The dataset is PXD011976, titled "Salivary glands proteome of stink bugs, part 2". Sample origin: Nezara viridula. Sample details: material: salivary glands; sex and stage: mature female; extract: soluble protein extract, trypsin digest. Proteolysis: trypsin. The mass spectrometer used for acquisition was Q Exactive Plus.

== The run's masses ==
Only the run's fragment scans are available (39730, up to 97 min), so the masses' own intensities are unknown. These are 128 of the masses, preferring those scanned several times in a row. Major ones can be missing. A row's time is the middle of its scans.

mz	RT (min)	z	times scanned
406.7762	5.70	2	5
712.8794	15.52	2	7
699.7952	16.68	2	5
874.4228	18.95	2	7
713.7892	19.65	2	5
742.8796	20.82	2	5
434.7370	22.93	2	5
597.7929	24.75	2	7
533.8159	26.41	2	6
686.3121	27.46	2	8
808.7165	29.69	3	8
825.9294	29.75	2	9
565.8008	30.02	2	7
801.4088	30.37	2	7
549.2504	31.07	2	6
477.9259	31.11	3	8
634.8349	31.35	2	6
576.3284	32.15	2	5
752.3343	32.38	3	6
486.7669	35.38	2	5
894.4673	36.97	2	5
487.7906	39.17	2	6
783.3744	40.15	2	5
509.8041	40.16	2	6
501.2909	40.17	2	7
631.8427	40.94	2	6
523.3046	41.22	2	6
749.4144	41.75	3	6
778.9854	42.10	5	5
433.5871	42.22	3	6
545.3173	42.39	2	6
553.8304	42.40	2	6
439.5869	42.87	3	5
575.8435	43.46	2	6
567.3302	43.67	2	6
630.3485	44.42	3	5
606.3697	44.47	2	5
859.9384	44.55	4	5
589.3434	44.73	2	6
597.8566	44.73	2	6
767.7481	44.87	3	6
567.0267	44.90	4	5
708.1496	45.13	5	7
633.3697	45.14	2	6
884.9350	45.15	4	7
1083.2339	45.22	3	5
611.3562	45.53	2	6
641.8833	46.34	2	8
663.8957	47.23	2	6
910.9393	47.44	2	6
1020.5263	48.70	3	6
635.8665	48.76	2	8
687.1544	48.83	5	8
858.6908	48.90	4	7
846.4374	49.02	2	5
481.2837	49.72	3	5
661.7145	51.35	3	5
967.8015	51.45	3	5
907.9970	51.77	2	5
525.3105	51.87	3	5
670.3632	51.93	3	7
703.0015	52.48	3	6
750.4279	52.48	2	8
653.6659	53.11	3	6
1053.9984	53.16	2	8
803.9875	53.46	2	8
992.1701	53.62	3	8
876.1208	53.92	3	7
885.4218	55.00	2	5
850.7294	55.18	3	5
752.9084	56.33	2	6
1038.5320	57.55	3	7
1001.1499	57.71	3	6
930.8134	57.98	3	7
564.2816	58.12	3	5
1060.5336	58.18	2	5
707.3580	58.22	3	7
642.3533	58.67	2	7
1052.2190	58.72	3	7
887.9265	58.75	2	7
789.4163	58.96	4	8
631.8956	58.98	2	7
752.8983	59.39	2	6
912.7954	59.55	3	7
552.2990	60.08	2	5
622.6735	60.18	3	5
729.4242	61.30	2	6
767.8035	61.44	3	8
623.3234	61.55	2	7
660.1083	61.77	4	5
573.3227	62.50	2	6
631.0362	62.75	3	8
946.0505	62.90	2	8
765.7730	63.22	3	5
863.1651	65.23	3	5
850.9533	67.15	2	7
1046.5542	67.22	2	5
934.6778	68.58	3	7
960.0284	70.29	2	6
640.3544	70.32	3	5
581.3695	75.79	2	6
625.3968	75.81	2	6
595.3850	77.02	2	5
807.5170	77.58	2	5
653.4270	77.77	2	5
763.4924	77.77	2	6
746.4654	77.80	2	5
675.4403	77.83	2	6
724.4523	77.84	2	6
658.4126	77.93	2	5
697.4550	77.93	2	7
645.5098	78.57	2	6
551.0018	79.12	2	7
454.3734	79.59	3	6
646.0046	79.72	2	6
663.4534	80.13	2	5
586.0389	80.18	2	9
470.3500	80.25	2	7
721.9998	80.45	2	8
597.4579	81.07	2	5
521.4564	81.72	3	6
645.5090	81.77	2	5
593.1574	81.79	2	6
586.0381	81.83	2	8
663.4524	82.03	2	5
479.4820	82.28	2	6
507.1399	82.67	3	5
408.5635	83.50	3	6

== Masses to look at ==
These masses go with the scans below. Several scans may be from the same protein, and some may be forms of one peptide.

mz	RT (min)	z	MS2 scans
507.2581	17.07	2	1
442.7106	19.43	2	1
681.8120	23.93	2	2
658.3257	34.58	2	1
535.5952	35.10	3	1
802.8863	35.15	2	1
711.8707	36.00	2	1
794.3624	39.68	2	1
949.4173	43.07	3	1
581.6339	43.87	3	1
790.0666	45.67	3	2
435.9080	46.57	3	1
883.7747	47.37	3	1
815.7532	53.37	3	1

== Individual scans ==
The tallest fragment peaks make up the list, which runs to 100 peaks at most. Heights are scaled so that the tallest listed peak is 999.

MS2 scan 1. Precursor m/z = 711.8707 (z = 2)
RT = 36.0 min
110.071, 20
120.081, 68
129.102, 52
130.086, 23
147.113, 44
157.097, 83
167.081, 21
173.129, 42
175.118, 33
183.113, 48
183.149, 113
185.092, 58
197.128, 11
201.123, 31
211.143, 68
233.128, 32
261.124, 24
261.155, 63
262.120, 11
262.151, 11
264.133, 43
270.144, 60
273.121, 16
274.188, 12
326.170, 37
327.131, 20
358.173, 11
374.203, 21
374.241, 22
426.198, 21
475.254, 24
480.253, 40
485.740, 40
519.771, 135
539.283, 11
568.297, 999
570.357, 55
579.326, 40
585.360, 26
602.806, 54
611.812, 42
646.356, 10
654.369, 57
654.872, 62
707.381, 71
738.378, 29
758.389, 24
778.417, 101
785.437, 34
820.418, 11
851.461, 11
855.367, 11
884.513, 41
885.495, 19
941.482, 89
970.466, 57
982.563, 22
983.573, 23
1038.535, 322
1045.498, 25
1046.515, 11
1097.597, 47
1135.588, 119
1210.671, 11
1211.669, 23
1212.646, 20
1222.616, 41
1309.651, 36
Best match: ISSPPYAQVFASR (confident)
Source protein: Family 31 glucosidase KIAA1161 (NEZAVI_LOCUS15008, A0A9P0HS96)
Assigned peaks: 175.118 (y1), 262.151 (y2), 480.253 (y4), 579.326 (y5), 707.381 (y6), 778.417 (y7), 941.482 (y8), 1038.535 (y9), 519.771 (y9^2), 1135.588 (y10), 568.297 (y10^2), 1222.616 (y11), 611.812 (y11^2), 1309.651 (y12), 201.123 (b2), 602.806 (y11-H2O^2), 183.113 (b2-H2O), 270.144 (b3-H2O), 173.129 (a2), 157.097 (internal SP-CO), 167.081 (internal SP-H2O), 185.092 (internal SP), 233.128 (internal PY-CO), 261.124 (internal PY), 358.173 (internal PPY), 120.081 (imm F)
Probably mixed in: LPDNVVAEPDLIK, 2+, precursor 711.89. Ions: 147.113 (y1), 211.143 (b2), 326.170 (b3), 539.283 (b5), 585.360 (y5), 785.437 (y7), 884.513 (y8), 983.573 (y9), 1212.646 (y11)

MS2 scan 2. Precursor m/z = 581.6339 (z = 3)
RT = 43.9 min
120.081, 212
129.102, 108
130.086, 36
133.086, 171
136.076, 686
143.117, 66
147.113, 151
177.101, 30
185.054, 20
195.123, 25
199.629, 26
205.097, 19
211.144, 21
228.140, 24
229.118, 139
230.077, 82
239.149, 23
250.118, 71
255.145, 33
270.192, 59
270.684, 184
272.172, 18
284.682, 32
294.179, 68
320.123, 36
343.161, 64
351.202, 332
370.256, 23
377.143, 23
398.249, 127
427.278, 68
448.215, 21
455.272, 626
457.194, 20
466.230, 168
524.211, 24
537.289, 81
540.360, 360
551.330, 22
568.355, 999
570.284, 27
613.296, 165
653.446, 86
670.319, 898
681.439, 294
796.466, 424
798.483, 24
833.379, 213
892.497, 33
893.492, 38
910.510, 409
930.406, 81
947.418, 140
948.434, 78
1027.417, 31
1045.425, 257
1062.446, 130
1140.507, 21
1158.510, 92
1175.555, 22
Best match: RLQGILDNYGFDGFK (confident)
Source protein: Family 31 glucosidase KIAA1161 (NEZAVI_LOCUS15008, A0A9P0HS96)
Assigned peaks: 147.113 (y1), 294.179 (y2), 351.202 (y3), 466.230 (y4), 613.296 (y5), 670.319 (y6), 833.379 (y7), 947.418 (y8), 1062.446 (y9), 270.192 (b2), 398.249 (b3), 199.629 (b3^2), 455.272 (b4), 228.140 (b4^2), 568.355 (b5), 284.682 (b5^2), 681.439 (b6), 796.466 (b7), 910.510 (b8), 537.289 (b9^2), 129.102 (y1-H2O), 130.086 (y1-NH3), 448.215 (y4-H2O), 930.406 (y8-NH3), 1045.425 (y9-NH3), 1158.510 (y10-NH3), 551.330 (b5-NH3), 892.497 (b8-H2O), 370.256 (a3), 427.278 (a4), 540.360 (a5), 653.446 (a6), 177.101 (internal GF-CO), 205.097 (internal GF), 229.118 (internal LD), 230.077 (internal DN), 320.123 (internal GFD), 343.161 (internal LDN), 377.143 (internal GFDG), 120.081 (imm F), 136.076 (imm Y)

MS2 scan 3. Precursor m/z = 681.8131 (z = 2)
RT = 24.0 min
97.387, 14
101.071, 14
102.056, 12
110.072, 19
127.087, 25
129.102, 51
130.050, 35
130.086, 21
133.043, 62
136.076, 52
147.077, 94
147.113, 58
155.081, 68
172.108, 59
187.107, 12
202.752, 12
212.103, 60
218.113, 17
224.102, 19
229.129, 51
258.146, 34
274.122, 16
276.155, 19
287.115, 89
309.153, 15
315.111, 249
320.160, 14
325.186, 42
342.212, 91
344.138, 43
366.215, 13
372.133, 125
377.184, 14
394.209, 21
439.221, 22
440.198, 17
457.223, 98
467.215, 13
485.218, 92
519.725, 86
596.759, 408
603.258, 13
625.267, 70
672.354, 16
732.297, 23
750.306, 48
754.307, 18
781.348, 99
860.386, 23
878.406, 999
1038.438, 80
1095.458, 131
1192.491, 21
Best match: LGPGC(cam)PPNMYEK (confident)
Source protein: Family 31 glucosidase KIAA1161 (NEZAVI_LOCUS15008, A0A9P0HS96)
Assigned peaks: 147.113 (y1), 276.155 (y2), 439.221 (y3), 781.348 (y6), 878.406 (y7), 1038.438 (y8), 519.725 (y8^2), 1095.458 (y9), 596.759 (y10^2), 625.267 (y11^2), 325.186 (b4), 485.218 (b5), 129.102 (y1-H2O), 130.086 (y1-NH3), 258.146 (y2-H2O), 457.223 (a5), 127.087 (internal GP-CO), 155.081 (internal GP), 212.103 (internal PN), 309.153 (internal PPN), 315.111 (internal PGC(cam)), 372.133 (internal GPGC(cam)), 440.198 (internal PPNM), 603.258 (internal PPNMY), 732.297 (internal PPNMYE), 102.056 (imm E), 133.043 (imm C(cam)), 136.076 (imm Y)

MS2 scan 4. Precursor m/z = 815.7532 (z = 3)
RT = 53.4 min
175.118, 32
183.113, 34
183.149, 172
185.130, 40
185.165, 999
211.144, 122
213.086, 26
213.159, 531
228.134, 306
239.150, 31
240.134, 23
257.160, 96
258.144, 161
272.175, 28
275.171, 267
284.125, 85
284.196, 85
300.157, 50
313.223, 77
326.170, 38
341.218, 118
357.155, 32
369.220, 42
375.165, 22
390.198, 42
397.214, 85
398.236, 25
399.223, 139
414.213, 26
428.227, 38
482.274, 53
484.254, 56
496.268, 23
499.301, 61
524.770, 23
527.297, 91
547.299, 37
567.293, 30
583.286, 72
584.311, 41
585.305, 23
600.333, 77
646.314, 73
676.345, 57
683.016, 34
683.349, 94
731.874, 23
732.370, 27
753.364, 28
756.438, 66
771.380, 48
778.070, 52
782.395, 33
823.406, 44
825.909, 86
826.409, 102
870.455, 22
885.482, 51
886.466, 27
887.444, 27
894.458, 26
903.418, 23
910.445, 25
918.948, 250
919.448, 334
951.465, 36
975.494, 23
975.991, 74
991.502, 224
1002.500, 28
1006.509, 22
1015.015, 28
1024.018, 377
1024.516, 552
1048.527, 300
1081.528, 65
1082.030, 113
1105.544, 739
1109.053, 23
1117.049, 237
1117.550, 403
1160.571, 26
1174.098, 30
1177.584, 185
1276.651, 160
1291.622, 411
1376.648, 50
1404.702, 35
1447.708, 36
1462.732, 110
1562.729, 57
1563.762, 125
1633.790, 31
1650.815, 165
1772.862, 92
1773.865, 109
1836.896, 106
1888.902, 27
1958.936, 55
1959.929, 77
Best match: VIADPIWSTWVEYERPIDQK (confident)
Source protein: Family 31 glucosidase KIAA1161 (NEZAVI_LOCUS15008, A0A9P0HS96)
Assigned peaks: 275.171 (y2), 390.198 (y3), 600.333 (y5), 756.438 (y6), 885.482 (y7), 524.770 (y8^2), 1177.584 (y9), 1276.651 (y10), 1462.732 (y11), 731.874 (y11^2), 1563.762 (y12), 782.395 (y12^2), 1650.815 (y13), 825.909 (y13^2), 1836.896 (y14), 918.948 (y14^2), 975.494 (y15^2), 1024.018 (y16^2), 1081.528 (y17^2), 1117.049 (y18^2), 213.159 (b2), 284.196 (b3), 399.223 (b4), 257.160 (y2-H2O), 258.144 (y2-NH3), 1633.790 (y13-NH3), 910.445 (y14-NH3^2), 1015.015 (y16-H2O^2), 185.165 (a2), 183.149 (internal PI-CO), 185.130 (internal IA), 211.144 (internal PI), 213.086 (internal DP), 284.125 (internal ADP), 300.157 (internal IAD), 326.170 (internal DPI), 357.155 (internal WST-H2O), 375.165 (internal WST), 482.274 (internal RPID), 484.254 (internal PIWS), 585.305 (internal PIWST), 771.380 (internal PIWSTW), 732.370 (y11^2+i), 826.409 (y13^2+i), 919.448 (y14^2+i), 1024.516 (y16^2+i), 1082.030 (y17^2+i), 1117.550 (y18^2+i)

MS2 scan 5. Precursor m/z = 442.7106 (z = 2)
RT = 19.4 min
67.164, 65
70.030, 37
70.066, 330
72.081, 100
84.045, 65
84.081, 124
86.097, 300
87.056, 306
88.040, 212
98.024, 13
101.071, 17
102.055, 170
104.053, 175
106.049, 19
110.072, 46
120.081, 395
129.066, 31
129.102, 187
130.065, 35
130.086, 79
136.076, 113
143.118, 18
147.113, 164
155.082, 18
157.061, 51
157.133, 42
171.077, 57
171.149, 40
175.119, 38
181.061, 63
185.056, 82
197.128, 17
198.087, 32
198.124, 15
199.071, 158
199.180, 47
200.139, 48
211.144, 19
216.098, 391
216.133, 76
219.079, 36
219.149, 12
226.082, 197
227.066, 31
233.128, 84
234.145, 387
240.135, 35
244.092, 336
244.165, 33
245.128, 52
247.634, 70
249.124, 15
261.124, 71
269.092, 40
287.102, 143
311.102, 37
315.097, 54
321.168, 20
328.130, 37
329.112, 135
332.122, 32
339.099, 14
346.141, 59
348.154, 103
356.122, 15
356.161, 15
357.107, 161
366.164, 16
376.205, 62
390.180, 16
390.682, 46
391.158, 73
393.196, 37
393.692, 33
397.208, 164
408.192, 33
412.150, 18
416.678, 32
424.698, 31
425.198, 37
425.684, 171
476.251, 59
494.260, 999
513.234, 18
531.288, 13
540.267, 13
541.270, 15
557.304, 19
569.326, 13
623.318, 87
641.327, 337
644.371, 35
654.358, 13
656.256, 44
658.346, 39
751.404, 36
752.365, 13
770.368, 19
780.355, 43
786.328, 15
Best match: NEFPYSK (confident)
Source protein: Family 31 glucosidase KIAA1161 (NEZAVI_LOCUS15008, A0A9P0HS96)
Assigned peaks: 147.113 (y1), 234.145 (y2), 397.208 (y3), 494.260 (y4), 247.634 (y4^2), 641.327 (y5), 321.168 (y5^2), 770.368 (y6), 244.092 (b2), 391.158 (b3), 129.102 (y1-H2O), 130.086 (y1-NH3), 216.133 (y2-H2O), 476.251 (y4-H2O), 623.318 (y5-H2O), 752.365 (y6-H2O), 226.082 (b2-H2O), 227.066 (b2-NH3), 87.056 (a1), 216.098 (a2), 233.128 (internal PY-CO), 245.128 (internal FP), 261.124 (internal PY), 348.154 (internal PYS), 408.192 (internal FPY), 70.066 (imm P), 84.045 (imm E-H2O), 84.081 (imm K-NH3), 102.055 (imm E), 120.081 (imm F), 136.076 (imm Y)

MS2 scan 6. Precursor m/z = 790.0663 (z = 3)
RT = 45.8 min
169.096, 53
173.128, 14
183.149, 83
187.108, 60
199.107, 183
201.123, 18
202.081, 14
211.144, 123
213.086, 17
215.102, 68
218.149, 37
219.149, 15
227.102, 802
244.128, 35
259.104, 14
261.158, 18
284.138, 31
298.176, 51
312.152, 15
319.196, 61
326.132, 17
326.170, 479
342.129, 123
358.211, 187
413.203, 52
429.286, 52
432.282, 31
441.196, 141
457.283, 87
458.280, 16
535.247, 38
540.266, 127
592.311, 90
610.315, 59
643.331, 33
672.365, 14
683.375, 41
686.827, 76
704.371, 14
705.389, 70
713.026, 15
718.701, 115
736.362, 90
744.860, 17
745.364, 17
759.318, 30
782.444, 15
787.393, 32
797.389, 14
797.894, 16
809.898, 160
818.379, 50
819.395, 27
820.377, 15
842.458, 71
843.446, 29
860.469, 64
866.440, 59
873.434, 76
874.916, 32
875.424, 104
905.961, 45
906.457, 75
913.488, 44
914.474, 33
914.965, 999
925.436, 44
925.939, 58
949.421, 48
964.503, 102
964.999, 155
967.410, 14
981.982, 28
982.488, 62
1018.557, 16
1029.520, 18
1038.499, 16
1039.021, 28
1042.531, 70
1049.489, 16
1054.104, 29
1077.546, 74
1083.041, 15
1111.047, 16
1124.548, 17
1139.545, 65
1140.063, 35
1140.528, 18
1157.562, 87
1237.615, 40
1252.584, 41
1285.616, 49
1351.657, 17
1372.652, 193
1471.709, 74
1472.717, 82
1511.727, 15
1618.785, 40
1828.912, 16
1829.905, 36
Best match: VDPEVPLFVSQDEAHLC(cam)LTAK (confident)
Source protein: Family 31 glucosidase KIAA1161 (NEZAVI_LOCUS15008, A0A9P0HS96)
Assigned peaks: 218.149 (y2), 319.196 (y3), 432.282 (y4), 592.311 (y5), 705.389 (y6), 842.458 (y7), 913.488 (y8), 1042.531 (y9), 1157.562 (y10), 1285.616 (y11), 1372.652 (y12), 686.827 (y12^2), 1471.709 (y13), 736.362 (y13^2), 1618.785 (y14), 809.898 (y14^2), 866.440 (y15^2), 1828.912 (y16), 914.965 (y16^2), 964.503 (y17^2), 1077.546 (y19^2), 718.701 (y19^3), 215.102 (b2), 312.152 (b3), 441.196 (b4), 540.266 (b5), 201.123 (y2-NH3), 1139.545 (y10-H2O), 1140.528 (y10-NH3), 905.961 (y16-H2O^2), 906.457 (y16-NH3^2), 187.108 (a2), 413.203 (a4), 183.149 (internal PL-CO), 199.107 (internal PE-CO), 211.144 (internal PL), 213.086 (internal DP), 227.102 (internal PE), 261.158 (internal LF), 326.170 (internal PEV), 342.129 (internal DPE), 358.211 (internal PLF), 457.283 (internal VPLF), 672.365 (internal PLFVSQ), 683.375 (internal PEVPLF), 964.999 (y17^2+i), 1472.717 (y13+i)

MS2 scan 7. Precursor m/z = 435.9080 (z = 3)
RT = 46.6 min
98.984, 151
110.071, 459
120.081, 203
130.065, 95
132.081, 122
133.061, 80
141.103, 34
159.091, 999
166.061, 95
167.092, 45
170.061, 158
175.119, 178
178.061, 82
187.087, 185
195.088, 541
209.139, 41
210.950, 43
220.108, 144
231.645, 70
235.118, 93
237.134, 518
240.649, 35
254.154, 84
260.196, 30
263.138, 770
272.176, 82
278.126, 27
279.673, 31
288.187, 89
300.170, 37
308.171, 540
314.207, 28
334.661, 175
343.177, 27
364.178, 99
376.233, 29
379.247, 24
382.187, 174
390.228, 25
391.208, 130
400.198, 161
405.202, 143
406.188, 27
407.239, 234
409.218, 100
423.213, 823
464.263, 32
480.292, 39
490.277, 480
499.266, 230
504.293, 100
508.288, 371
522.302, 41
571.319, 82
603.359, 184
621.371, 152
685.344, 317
Best match: GHLVTLWVHPF (confident)
Source protein: Family 31 glucosidase KIAA1161 (NEZAVI_LOCUS15008, A0A9P0HS96)
Assigned peaks: 263.138 (y2), 400.198 (y3), 499.266 (y4), 685.344 (y5), 343.177 (y5^2), 195.088 (b2), 308.171 (b3), 407.239 (b4), 508.288 (b5), 621.371 (b6), 382.187 (y3-H2O), 490.277 (b5-H2O), 603.359 (b6-H2O), 167.092 (a2), 379.247 (a4), 480.292 (a5), 209.139 (internal VH-CO), 235.118 (internal HP), 237.134 (internal VH), 272.176 (internal LW-CO), 300.170 (internal LW), 314.207 (internal LVT), 423.213 (internal WVH), 110.071 (imm H), 120.081 (imm F), 159.091 (imm W)

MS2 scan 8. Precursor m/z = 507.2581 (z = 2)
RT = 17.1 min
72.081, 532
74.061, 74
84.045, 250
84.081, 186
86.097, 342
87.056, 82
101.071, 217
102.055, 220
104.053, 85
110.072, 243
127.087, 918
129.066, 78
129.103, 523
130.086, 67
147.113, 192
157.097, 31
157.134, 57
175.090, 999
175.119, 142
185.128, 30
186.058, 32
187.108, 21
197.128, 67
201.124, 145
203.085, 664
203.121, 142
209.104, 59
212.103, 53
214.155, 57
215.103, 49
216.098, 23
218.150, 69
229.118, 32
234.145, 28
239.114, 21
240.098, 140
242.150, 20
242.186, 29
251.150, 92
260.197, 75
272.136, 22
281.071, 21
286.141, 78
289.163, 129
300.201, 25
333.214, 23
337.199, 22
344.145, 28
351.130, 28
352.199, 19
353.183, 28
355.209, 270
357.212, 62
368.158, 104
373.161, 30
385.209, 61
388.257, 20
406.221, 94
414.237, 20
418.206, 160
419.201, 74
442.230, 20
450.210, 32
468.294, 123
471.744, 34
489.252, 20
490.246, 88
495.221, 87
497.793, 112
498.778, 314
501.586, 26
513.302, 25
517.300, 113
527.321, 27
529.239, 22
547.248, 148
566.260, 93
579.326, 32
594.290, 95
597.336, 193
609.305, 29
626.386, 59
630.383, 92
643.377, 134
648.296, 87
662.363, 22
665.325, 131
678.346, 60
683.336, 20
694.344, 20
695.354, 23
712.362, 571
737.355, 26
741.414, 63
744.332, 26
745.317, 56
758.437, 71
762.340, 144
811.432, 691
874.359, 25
Best match: AMVDEIHAK (confident)
Source protein: Family 31 glucosidase KIAA1161 (NEZAVI_LOCUS15008, A0A9P0HS96)
Assigned peaks: 147.113 (y1), 218.150 (y2), 355.209 (y3), 468.294 (y4), 597.336 (y5), 712.362 (y6), 811.432 (y7), 406.221 (y7^2), 471.744 (y8^2), 203.085 (b2), 129.103 (y1-H2O), 130.086 (y1-NH3), 201.124 (y2-NH3), 337.199 (y3-H2O), 579.326 (y5-H2O), 175.090 (a2), 187.108 (internal VD-CO), 209.104 (internal HA), 215.103 (internal VD), 251.150 (internal IH), 344.145 (internal VDE), 495.221 (internal DEIH), 72.081 (imm V), 84.045 (imm E-H2O), 84.081 (imm K-NH3), 86.097 (imm L/I), 102.055 (imm E), 104.053 (imm M), 110.072 (imm H)
Probably mixed in: LKDIGVENTEENR, 3+, precursor 506.26. Ions: 175.119 (y1), 242.186 (b2), 289.163 (y2), 357.212 (b3), 418.206 (y3), 527.321 (b5), 547.248 (y4), 626.386 (b6), 648.296 (y5), 762.340 (y6)

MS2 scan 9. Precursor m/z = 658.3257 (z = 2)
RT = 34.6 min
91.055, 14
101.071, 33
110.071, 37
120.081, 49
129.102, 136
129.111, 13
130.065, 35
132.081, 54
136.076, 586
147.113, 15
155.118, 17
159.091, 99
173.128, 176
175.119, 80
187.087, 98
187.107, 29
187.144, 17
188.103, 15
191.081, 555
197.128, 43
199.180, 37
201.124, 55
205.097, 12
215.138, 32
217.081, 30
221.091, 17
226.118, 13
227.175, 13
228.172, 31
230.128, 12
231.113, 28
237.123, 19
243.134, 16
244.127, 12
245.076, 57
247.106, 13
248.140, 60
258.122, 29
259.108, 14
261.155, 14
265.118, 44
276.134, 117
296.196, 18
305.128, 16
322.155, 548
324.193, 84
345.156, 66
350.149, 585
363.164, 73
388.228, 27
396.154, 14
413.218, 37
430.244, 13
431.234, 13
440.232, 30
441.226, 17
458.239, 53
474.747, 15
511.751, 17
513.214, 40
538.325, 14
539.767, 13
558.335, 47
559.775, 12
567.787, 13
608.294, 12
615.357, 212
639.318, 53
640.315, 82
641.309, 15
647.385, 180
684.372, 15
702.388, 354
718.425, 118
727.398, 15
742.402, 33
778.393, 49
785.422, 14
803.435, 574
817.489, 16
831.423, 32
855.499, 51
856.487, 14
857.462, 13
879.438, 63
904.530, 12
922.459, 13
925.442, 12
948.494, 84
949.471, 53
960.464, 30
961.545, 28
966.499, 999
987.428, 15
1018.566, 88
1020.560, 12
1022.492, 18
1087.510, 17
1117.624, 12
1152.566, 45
Best match: YWYTSGGLNVR (confident)
Source protein: Family 31 glucosidase KIAA1161 (NEZAVI_LOCUS15008, A0A9P0HS96)
Assigned peaks: 175.119 (y1), 388.228 (y3), 558.335 (y5), 615.357 (y6), 702.388 (y7), 803.435 (y8), 966.499 (y9), 350.149 (b2), 513.214 (b3), 684.372 (y7-H2O), 785.422 (y8-H2O), 948.494 (y9-H2O), 949.471 (y9-NH3), 474.747 (y9-H2O^2), 567.787 (y10-H2O^2), 322.155 (a2), 237.123 (internal YT-CO), 247.106 (internal YT-H2O), 265.118 (internal YT), 136.076 (imm Y), 159.091 (imm W)

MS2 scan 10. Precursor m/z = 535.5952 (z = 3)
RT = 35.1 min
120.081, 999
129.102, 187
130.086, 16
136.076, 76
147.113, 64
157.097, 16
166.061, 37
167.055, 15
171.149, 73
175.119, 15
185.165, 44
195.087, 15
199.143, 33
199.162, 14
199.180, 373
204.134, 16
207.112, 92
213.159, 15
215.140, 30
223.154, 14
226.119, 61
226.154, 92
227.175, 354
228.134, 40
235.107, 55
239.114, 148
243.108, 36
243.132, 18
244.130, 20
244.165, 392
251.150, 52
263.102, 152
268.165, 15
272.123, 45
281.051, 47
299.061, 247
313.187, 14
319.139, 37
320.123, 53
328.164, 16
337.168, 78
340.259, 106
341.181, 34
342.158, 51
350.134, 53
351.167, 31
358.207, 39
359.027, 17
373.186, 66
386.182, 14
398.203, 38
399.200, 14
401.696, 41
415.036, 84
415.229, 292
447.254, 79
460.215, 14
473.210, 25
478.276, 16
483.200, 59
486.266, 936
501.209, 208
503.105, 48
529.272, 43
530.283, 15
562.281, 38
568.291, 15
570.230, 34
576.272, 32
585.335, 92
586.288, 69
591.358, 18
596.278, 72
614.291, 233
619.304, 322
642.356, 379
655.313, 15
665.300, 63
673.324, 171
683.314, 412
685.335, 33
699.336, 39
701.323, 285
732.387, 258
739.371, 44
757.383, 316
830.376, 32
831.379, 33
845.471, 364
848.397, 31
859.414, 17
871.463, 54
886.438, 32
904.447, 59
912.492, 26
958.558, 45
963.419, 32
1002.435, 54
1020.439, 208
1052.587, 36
Best match: HTFDLSFDGVAGNPK (confident)
Source protein: Family 31 glucosidase KIAA1161 (NEZAVI_LOCUS15008, A0A9P0HS96)
Assigned peaks: 147.113 (y1), 244.165 (y2), 358.207 (y3), 415.229 (y4), 486.266 (y5), 585.335 (y6), 642.356 (y7), 757.383 (y8), 904.447 (y9), 239.114 (b2), 386.182 (b3), 501.209 (b4), 614.291 (b5), 701.323 (b6), 351.167 (b6^2), 848.397 (b7), 963.419 (b8), 1020.439 (b9), 129.102 (y1-H2O), 130.086 (y1-NH3), 226.154 (y2-H2O), 341.181 (y3-NH3), 398.203 (y4-NH3), 739.371 (y8-H2O), 886.438 (y9-H2O), 483.200 (b4-H2O), 596.278 (b5-H2O), 683.314 (b6-H2O), 342.158 (b6-H2O^2), 830.376 (b7-H2O), 473.210 (b8-H2O^2), 1002.435 (b9-H2O), 673.324 (a6), 157.097 (internal GV), 207.112 (internal SF-CO), 228.134 (internal GVA), 235.107 (internal SF), 243.108 (internal AGN), 263.102 (internal FD), 272.123 (internal DGV), 320.123 (internal FDG), 350.134 (internal SFD), 120.081 (imm F), 831.379 (b7-H2O+i)

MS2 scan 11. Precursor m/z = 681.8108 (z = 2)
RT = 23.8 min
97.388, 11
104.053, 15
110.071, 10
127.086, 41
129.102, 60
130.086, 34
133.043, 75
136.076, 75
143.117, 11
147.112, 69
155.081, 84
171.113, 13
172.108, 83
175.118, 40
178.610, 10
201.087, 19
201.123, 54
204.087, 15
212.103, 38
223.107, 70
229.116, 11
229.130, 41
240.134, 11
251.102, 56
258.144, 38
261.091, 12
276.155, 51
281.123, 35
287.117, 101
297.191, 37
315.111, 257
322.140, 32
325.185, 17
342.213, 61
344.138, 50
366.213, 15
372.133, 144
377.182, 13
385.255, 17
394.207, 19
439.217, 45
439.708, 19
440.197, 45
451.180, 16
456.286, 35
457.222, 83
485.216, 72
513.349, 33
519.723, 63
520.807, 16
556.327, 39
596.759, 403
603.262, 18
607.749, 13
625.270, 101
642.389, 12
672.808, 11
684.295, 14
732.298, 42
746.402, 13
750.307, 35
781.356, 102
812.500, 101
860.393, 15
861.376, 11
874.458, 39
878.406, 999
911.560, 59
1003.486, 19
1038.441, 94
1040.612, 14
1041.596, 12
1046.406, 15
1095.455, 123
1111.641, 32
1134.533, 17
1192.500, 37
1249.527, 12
Same precursor as scan 3 and at about the same time. Recurring here: scan 3's y3, y6, y7, y8, y8^2, y9, y10^2 and y11^2.
Best match: LGPGC(cam)PPNMYEK (confident)
Source protein: Family 31 glucosidase KIAA1161 (NEZAVI_LOCUS15008, A0A9P0HS96)
Assigned peaks: 147.112 (y1), 276.155 (y2), 439.217 (y3), 684.295 (y5), 781.356 (y6), 878.406 (y7), 439.708 (y7^2), 1038.441 (y8), 519.723 (y8^2), 1095.455 (y9), 1192.500 (y10), 596.759 (y10^2), 1249.527 (y11), 625.270 (y11^2), 171.113 (b2), 325.185 (b4), 485.216 (b5), 129.102 (y1-H2O), 130.086 (y1-NH3), 258.144 (y2-H2O), 860.393 (y7-H2O), 861.376 (y7-NH3), 143.117 (a2), 297.191 (a4), 457.222 (a5), 672.808 (parent-H2O^2), 127.086 (internal GP-CO), 155.081 (internal GP), 212.103 (internal PN), 315.111 (internal PGC(cam)), 372.133 (internal GPGC(cam)), 440.197 (internal PPNM), 603.262 (internal PPNMY), 732.298 (internal PPNMYE), 104.053 (imm M), 133.043 (imm C(cam)), 136.076 (imm Y)

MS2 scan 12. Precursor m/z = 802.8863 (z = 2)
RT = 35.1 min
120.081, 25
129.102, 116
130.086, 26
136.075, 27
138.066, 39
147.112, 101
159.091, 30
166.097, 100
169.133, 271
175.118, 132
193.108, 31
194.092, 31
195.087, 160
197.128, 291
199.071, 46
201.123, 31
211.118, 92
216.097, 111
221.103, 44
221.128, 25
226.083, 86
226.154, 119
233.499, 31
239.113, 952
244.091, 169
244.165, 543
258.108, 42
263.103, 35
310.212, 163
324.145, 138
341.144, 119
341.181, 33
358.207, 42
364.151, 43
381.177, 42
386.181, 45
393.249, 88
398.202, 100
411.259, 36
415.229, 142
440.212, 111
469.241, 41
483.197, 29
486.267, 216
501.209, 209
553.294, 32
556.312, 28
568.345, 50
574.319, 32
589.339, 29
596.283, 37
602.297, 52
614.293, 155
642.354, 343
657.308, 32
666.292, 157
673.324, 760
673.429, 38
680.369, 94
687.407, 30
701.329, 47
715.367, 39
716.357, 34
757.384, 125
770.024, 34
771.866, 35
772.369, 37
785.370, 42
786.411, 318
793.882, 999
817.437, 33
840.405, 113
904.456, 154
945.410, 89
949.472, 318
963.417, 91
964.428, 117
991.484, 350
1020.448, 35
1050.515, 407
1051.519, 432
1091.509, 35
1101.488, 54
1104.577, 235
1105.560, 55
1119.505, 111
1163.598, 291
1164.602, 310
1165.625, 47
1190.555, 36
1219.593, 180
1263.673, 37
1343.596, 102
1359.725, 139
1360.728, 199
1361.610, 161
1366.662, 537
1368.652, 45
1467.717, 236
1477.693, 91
The same neutral mass as scan 10, in a different charge state and at about the same time. The peaks in common include that scan's y1, y2, y3, y4, y5, y7, y8 and y9.
Best match: HTFDLSFDGVAGNPK (confident)
Source protein: Family 31 glucosidase KIAA1161 (NEZAVI_LOCUS15008, A0A9P0HS96)
Assigned peaks: 147.112 (y1), 244.165 (y2), 358.207 (y3), 415.229 (y4), 486.267 (y5), 642.354 (y7), 757.384 (y8), 904.456 (y9), 991.484 (y10), 1104.577 (y11), 1219.593 (y12), 1366.662 (y13), 1467.717 (y14), 239.113 (b2), 386.181 (b3), 501.209 (b4), 614.293 (b5), 701.329 (b6), 963.417 (b8), 1020.448 (b9), 1119.505 (b10), 1190.555 (b11), 1361.610 (b13), 129.102 (y1-H2O), 130.086 (y1-NH3), 226.154 (y2-H2O), 341.181 (y3-NH3), 398.202 (y4-NH3), 469.241 (y5-NH3), 221.103 (b2-H2O), 483.197 (b4-H2O), 596.283 (b5-H2O), 945.410 (b8-H2O), 1101.488 (b10-H2O), 1343.596 (b13-H2O), 211.118 (a2), 1091.509 (a10), 793.882 (parent-H2O^2), 201.123 (internal LS), 263.103 (internal FD), 364.151 (internal TFD), 120.081 (imm F)
Probably mixed in: NEPVLTYLPGSQER, 2+, precursor 801.91. Ions: 175.118 (y1), 244.091 (b2), 341.144 (b3), 440.212 (b4), 553.294 (b5), 673.324 (y6), 786.411 (y7), 949.472 (y8), 1050.515 (y9), 1163.598 (y10), 1359.725 (y12)

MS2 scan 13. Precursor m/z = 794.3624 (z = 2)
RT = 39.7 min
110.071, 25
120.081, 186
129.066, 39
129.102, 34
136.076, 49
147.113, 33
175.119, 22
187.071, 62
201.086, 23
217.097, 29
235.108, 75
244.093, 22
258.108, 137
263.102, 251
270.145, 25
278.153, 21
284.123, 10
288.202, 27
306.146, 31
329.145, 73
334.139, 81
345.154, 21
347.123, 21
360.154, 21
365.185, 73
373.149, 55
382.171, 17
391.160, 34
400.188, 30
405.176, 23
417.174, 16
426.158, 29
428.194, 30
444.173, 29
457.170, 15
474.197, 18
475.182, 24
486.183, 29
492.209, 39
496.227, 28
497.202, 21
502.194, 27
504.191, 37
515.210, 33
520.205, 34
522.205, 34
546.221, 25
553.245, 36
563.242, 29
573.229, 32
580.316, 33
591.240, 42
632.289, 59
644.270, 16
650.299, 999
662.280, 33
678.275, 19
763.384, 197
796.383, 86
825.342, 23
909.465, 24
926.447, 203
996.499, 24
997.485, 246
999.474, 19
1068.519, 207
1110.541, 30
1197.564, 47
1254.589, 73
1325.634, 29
Best match: FDAGEAAYIPGMSMK (confident)
Source protein: Family 31 glucosidase KIAA1161 (NEZAVI_LOCUS15008, A0A9P0HS96)
Assigned peaks: 147.113 (y1), 278.153 (y2), 365.185 (y3), 496.227 (y4), 553.245 (y5), 650.299 (y6), 763.384 (y7), 926.447 (y8), 997.485 (y9), 1068.519 (y10), 1197.564 (y11), 1254.589 (y12), 1325.634 (y13), 263.102 (b2), 334.139 (b3), 391.160 (b4), 520.205 (b5), 591.240 (b6), 662.280 (b7), 825.342 (b8), 129.102 (y1-H2O), 632.289 (y6-H2O), 373.149 (b4-H2O), 502.194 (b5-H2O), 573.229 (b6-H2O), 644.270 (b7-H2O), 235.108 (a2), 306.146 (a3), 492.209 (a5), 563.242 (a6), 129.066 (internal AG), 187.071 (internal DA), 201.086 (internal EA), 244.093 (internal DAG), 258.108 (internal AGE), 329.145 (internal AGEA), 504.191 (internal PGMSM), 120.081 (imm F), 136.076 (imm Y)

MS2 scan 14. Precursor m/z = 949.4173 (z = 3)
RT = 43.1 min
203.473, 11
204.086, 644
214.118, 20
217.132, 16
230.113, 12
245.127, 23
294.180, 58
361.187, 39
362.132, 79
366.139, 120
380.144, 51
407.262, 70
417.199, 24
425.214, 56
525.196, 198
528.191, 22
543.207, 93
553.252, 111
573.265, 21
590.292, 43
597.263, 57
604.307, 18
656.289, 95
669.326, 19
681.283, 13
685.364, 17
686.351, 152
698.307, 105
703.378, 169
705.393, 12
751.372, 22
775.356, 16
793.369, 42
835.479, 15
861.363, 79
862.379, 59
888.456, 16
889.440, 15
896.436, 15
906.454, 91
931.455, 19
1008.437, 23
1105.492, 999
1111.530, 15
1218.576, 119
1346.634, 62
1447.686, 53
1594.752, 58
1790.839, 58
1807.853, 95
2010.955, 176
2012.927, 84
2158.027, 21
Best match: VNFTQIPFYTGDYSR plus an N-glycan near 1038 Da; its composition is open (fairly confident)
Source protein: Family 31 glucosidase KIAA1161 (NEZAVI_LOCUS15008, A0A9P0HS96)
Assigned peaks: 425.214 (y3), 597.263 (y5), 698.307 (y6), 1008.437 (y8), 1105.492 (y9), 553.252 (y9^2), 1218.576 (y10), 1346.634 (y11), 1447.686 (y12), 1594.752 (y13), 214.118 (b2), 361.187 (b3), 590.292 (b5), 703.378 (b6), 245.127 (y2-NH3), 681.283 (y6-NH3), 573.265 (b5-NH3), 685.364 (b6-H2O), 686.351 (b6-NH3), 204.086 (oxonium HexNAc), 366.139 (oxonium HexHexNAc), 528.191 (oxonium Hex2HexNAc), 1807.853 (Y0), 2010.955 (Y1), 230.113 (internal TQ)

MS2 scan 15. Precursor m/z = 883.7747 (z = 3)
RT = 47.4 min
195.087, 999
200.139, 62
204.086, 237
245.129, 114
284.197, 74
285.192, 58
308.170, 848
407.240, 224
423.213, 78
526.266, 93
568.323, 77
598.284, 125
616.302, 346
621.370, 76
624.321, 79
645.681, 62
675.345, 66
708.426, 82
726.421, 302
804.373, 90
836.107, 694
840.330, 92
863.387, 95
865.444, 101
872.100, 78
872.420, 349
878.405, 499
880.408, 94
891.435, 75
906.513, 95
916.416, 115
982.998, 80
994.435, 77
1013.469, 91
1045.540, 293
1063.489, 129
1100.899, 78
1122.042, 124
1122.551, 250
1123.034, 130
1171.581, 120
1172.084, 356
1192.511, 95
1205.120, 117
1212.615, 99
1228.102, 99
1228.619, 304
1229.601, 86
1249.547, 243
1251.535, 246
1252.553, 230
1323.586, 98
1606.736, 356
Relative to scan 7, this peptide measures about 1343.60 Da heavier. Shared peaks include scan 7's b2, b3, b4 and b6. Moved by the same mass: scan 7's y2 to 1606.736 (y14 here).
Best match: GHLVTLWVHPFLGPGC(cam)PPNMYEK (fairly confident)
Source protein: Family 31 glucosidase KIAA1161 (NEZAVI_LOCUS15008, A0A9P0HS96)
Assigned peaks: 878.405 (y7), 1192.511 (y10), 1606.736 (y14), 1122.042 (y19^2), 1171.581 (y20^2), 195.087 (b2), 308.170 (b3), 407.240 (b4), 621.370 (b6), 906.513 (b8), 863.387 (y15-H2O^2), 423.213 (internal WVH), 1122.551 (y19^2+i)

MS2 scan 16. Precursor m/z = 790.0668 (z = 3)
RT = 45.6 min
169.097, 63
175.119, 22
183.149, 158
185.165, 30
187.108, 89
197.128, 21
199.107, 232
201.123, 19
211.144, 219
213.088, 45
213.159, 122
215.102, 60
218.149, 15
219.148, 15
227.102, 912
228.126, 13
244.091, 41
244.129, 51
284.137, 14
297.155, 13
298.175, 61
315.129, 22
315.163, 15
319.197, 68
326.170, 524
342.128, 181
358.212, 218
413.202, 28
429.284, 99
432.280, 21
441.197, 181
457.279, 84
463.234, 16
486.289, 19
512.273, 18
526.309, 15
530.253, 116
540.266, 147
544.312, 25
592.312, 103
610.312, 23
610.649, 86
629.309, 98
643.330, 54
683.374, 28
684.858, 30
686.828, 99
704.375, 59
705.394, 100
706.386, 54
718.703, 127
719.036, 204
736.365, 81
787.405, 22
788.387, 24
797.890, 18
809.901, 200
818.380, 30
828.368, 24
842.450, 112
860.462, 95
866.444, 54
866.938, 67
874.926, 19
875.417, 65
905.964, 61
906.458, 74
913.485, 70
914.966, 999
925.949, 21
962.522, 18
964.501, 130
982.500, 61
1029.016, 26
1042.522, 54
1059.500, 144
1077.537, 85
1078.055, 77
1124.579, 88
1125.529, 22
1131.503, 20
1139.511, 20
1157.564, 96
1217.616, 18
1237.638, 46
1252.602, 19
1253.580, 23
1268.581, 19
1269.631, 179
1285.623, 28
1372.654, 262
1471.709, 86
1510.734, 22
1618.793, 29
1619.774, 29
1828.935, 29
Same precursor as scan 6 and at about the same time. The peaks in common include that scan's y14, y14^2, y15^2, y16, y16^2, y17^2, y19^2 and y19^3.
Best match: VDPEVPLFVSQDEAHLC(cam)LTAK (confident)
Source protein: Family 31 glucosidase KIAA1161 (NEZAVI_LOCUS15008, A0A9P0HS96)
Assigned peaks: 218.149 (y2), 319.197 (y3), 432.280 (y4), 592.312 (y5), 705.394 (y6), 842.450 (y7), 913.485 (y8), 1042.522 (y9), 1157.564 (y10), 1285.623 (y11), 1372.654 (y12), 686.828 (y12^2), 1471.709 (y13), 736.365 (y13^2), 1618.793 (y14), 809.901 (y14^2), 866.444 (y15^2), 1828.935 (y16), 914.966 (y16^2), 964.501 (y17^2), 1029.016 (y18^2), 1077.537 (y19^2), 718.703 (y19^3), 215.102 (b2), 441.197 (b4), 540.266 (b5), 201.123 (y2-NH3), 1268.581 (y11-NH3), 905.964 (y16-H2O^2), 906.458 (y16-NH3^2), 187.108 (a2), 413.202 (a4), 512.273 (a5), 297.155 (internal VSQ-H2O), 315.163 (internal VSQ), 326.170 (internal PEV), 342.128 (internal DPE), 358.212 (internal PLF), 457.279 (internal VPLF), 544.312 (internal PLFVS), 683.374 (internal PEVPLF), 719.036 (y19^3+i), 866.938 (y15^2+i)

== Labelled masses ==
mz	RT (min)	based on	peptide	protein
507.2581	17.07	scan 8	AMVDEIHAK	Family 31 glucosidase KIAA1161 (A0A9P0HS96)
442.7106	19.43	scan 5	NEFPYSK	Family 31 glucosidase KIAA1161 (A0A9P0HS96)
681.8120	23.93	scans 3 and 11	LGPGC(cam)PPNMYEK	Family 31 glucosidase KIAA1161 (A0A9P0HS96)
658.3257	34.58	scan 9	YWYTSGGLNVR	Family 31 glucosidase KIAA1161 (A0A9P0HS96)
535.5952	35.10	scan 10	HTFDLSFDGVAGNPK	Family 31 glucosidase KIAA1161 (A0A9P0HS96)
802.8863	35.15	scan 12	HTFDLSFDGVAGNPK	Family 31 glucosidase KIAA1161 (A0A9P0HS96)
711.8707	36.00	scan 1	ISSPPYAQVFASR	Family 31 glucosidase KIAA1161 (A0A9P0HS96)
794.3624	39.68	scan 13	FDAGEAAYIPGMSMK	Family 31 glucosidase KIAA1161 (A0A9P0HS96)
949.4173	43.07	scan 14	VNFTQIPFYTGDYSR, glycosylated (about 1038 Da of glycan, composition uncertain)	Family 31 glucosidase KIAA1161 (A0A9P0HS96)
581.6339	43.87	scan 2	RLQGILDNYGFDGFK	Family 31 glucosidase KIAA1161 (A0A9P0HS96)
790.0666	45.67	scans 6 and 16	VDPEVPLFVSQDEAHLC(cam)LTAK	Family 31 glucosidase KIAA1161 (A0A9P0HS96)
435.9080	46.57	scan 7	GHLVTLWVHPF	Family 31 glucosidase KIAA1161 (A0A9P0HS96)
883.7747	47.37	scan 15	GHLVTLWVHPFLGPGC(cam)PPNMYEK	Family 31 glucosidase KIAA1161 (A0A9P0HS96)
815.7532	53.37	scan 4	VIADPIWSTWVEYERPIDQK	Family 31 glucosidase KIAA1161 (A0A9P0HS96)

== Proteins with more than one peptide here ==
- Scans 1, 2, 3, 4, 5, 6, 7, 8, 9, 10, 11, 12, 13, 14, 15 and 16: 13 peptides of Family 31 glucosidase KIAA1161 (NEZAVI_LOCUS15008, A0A9P0HS96). These scans cover residues 42-54, 71-85, 150-164, 175-213, 250-269, 313-344 and 385-414 of its 646 residues.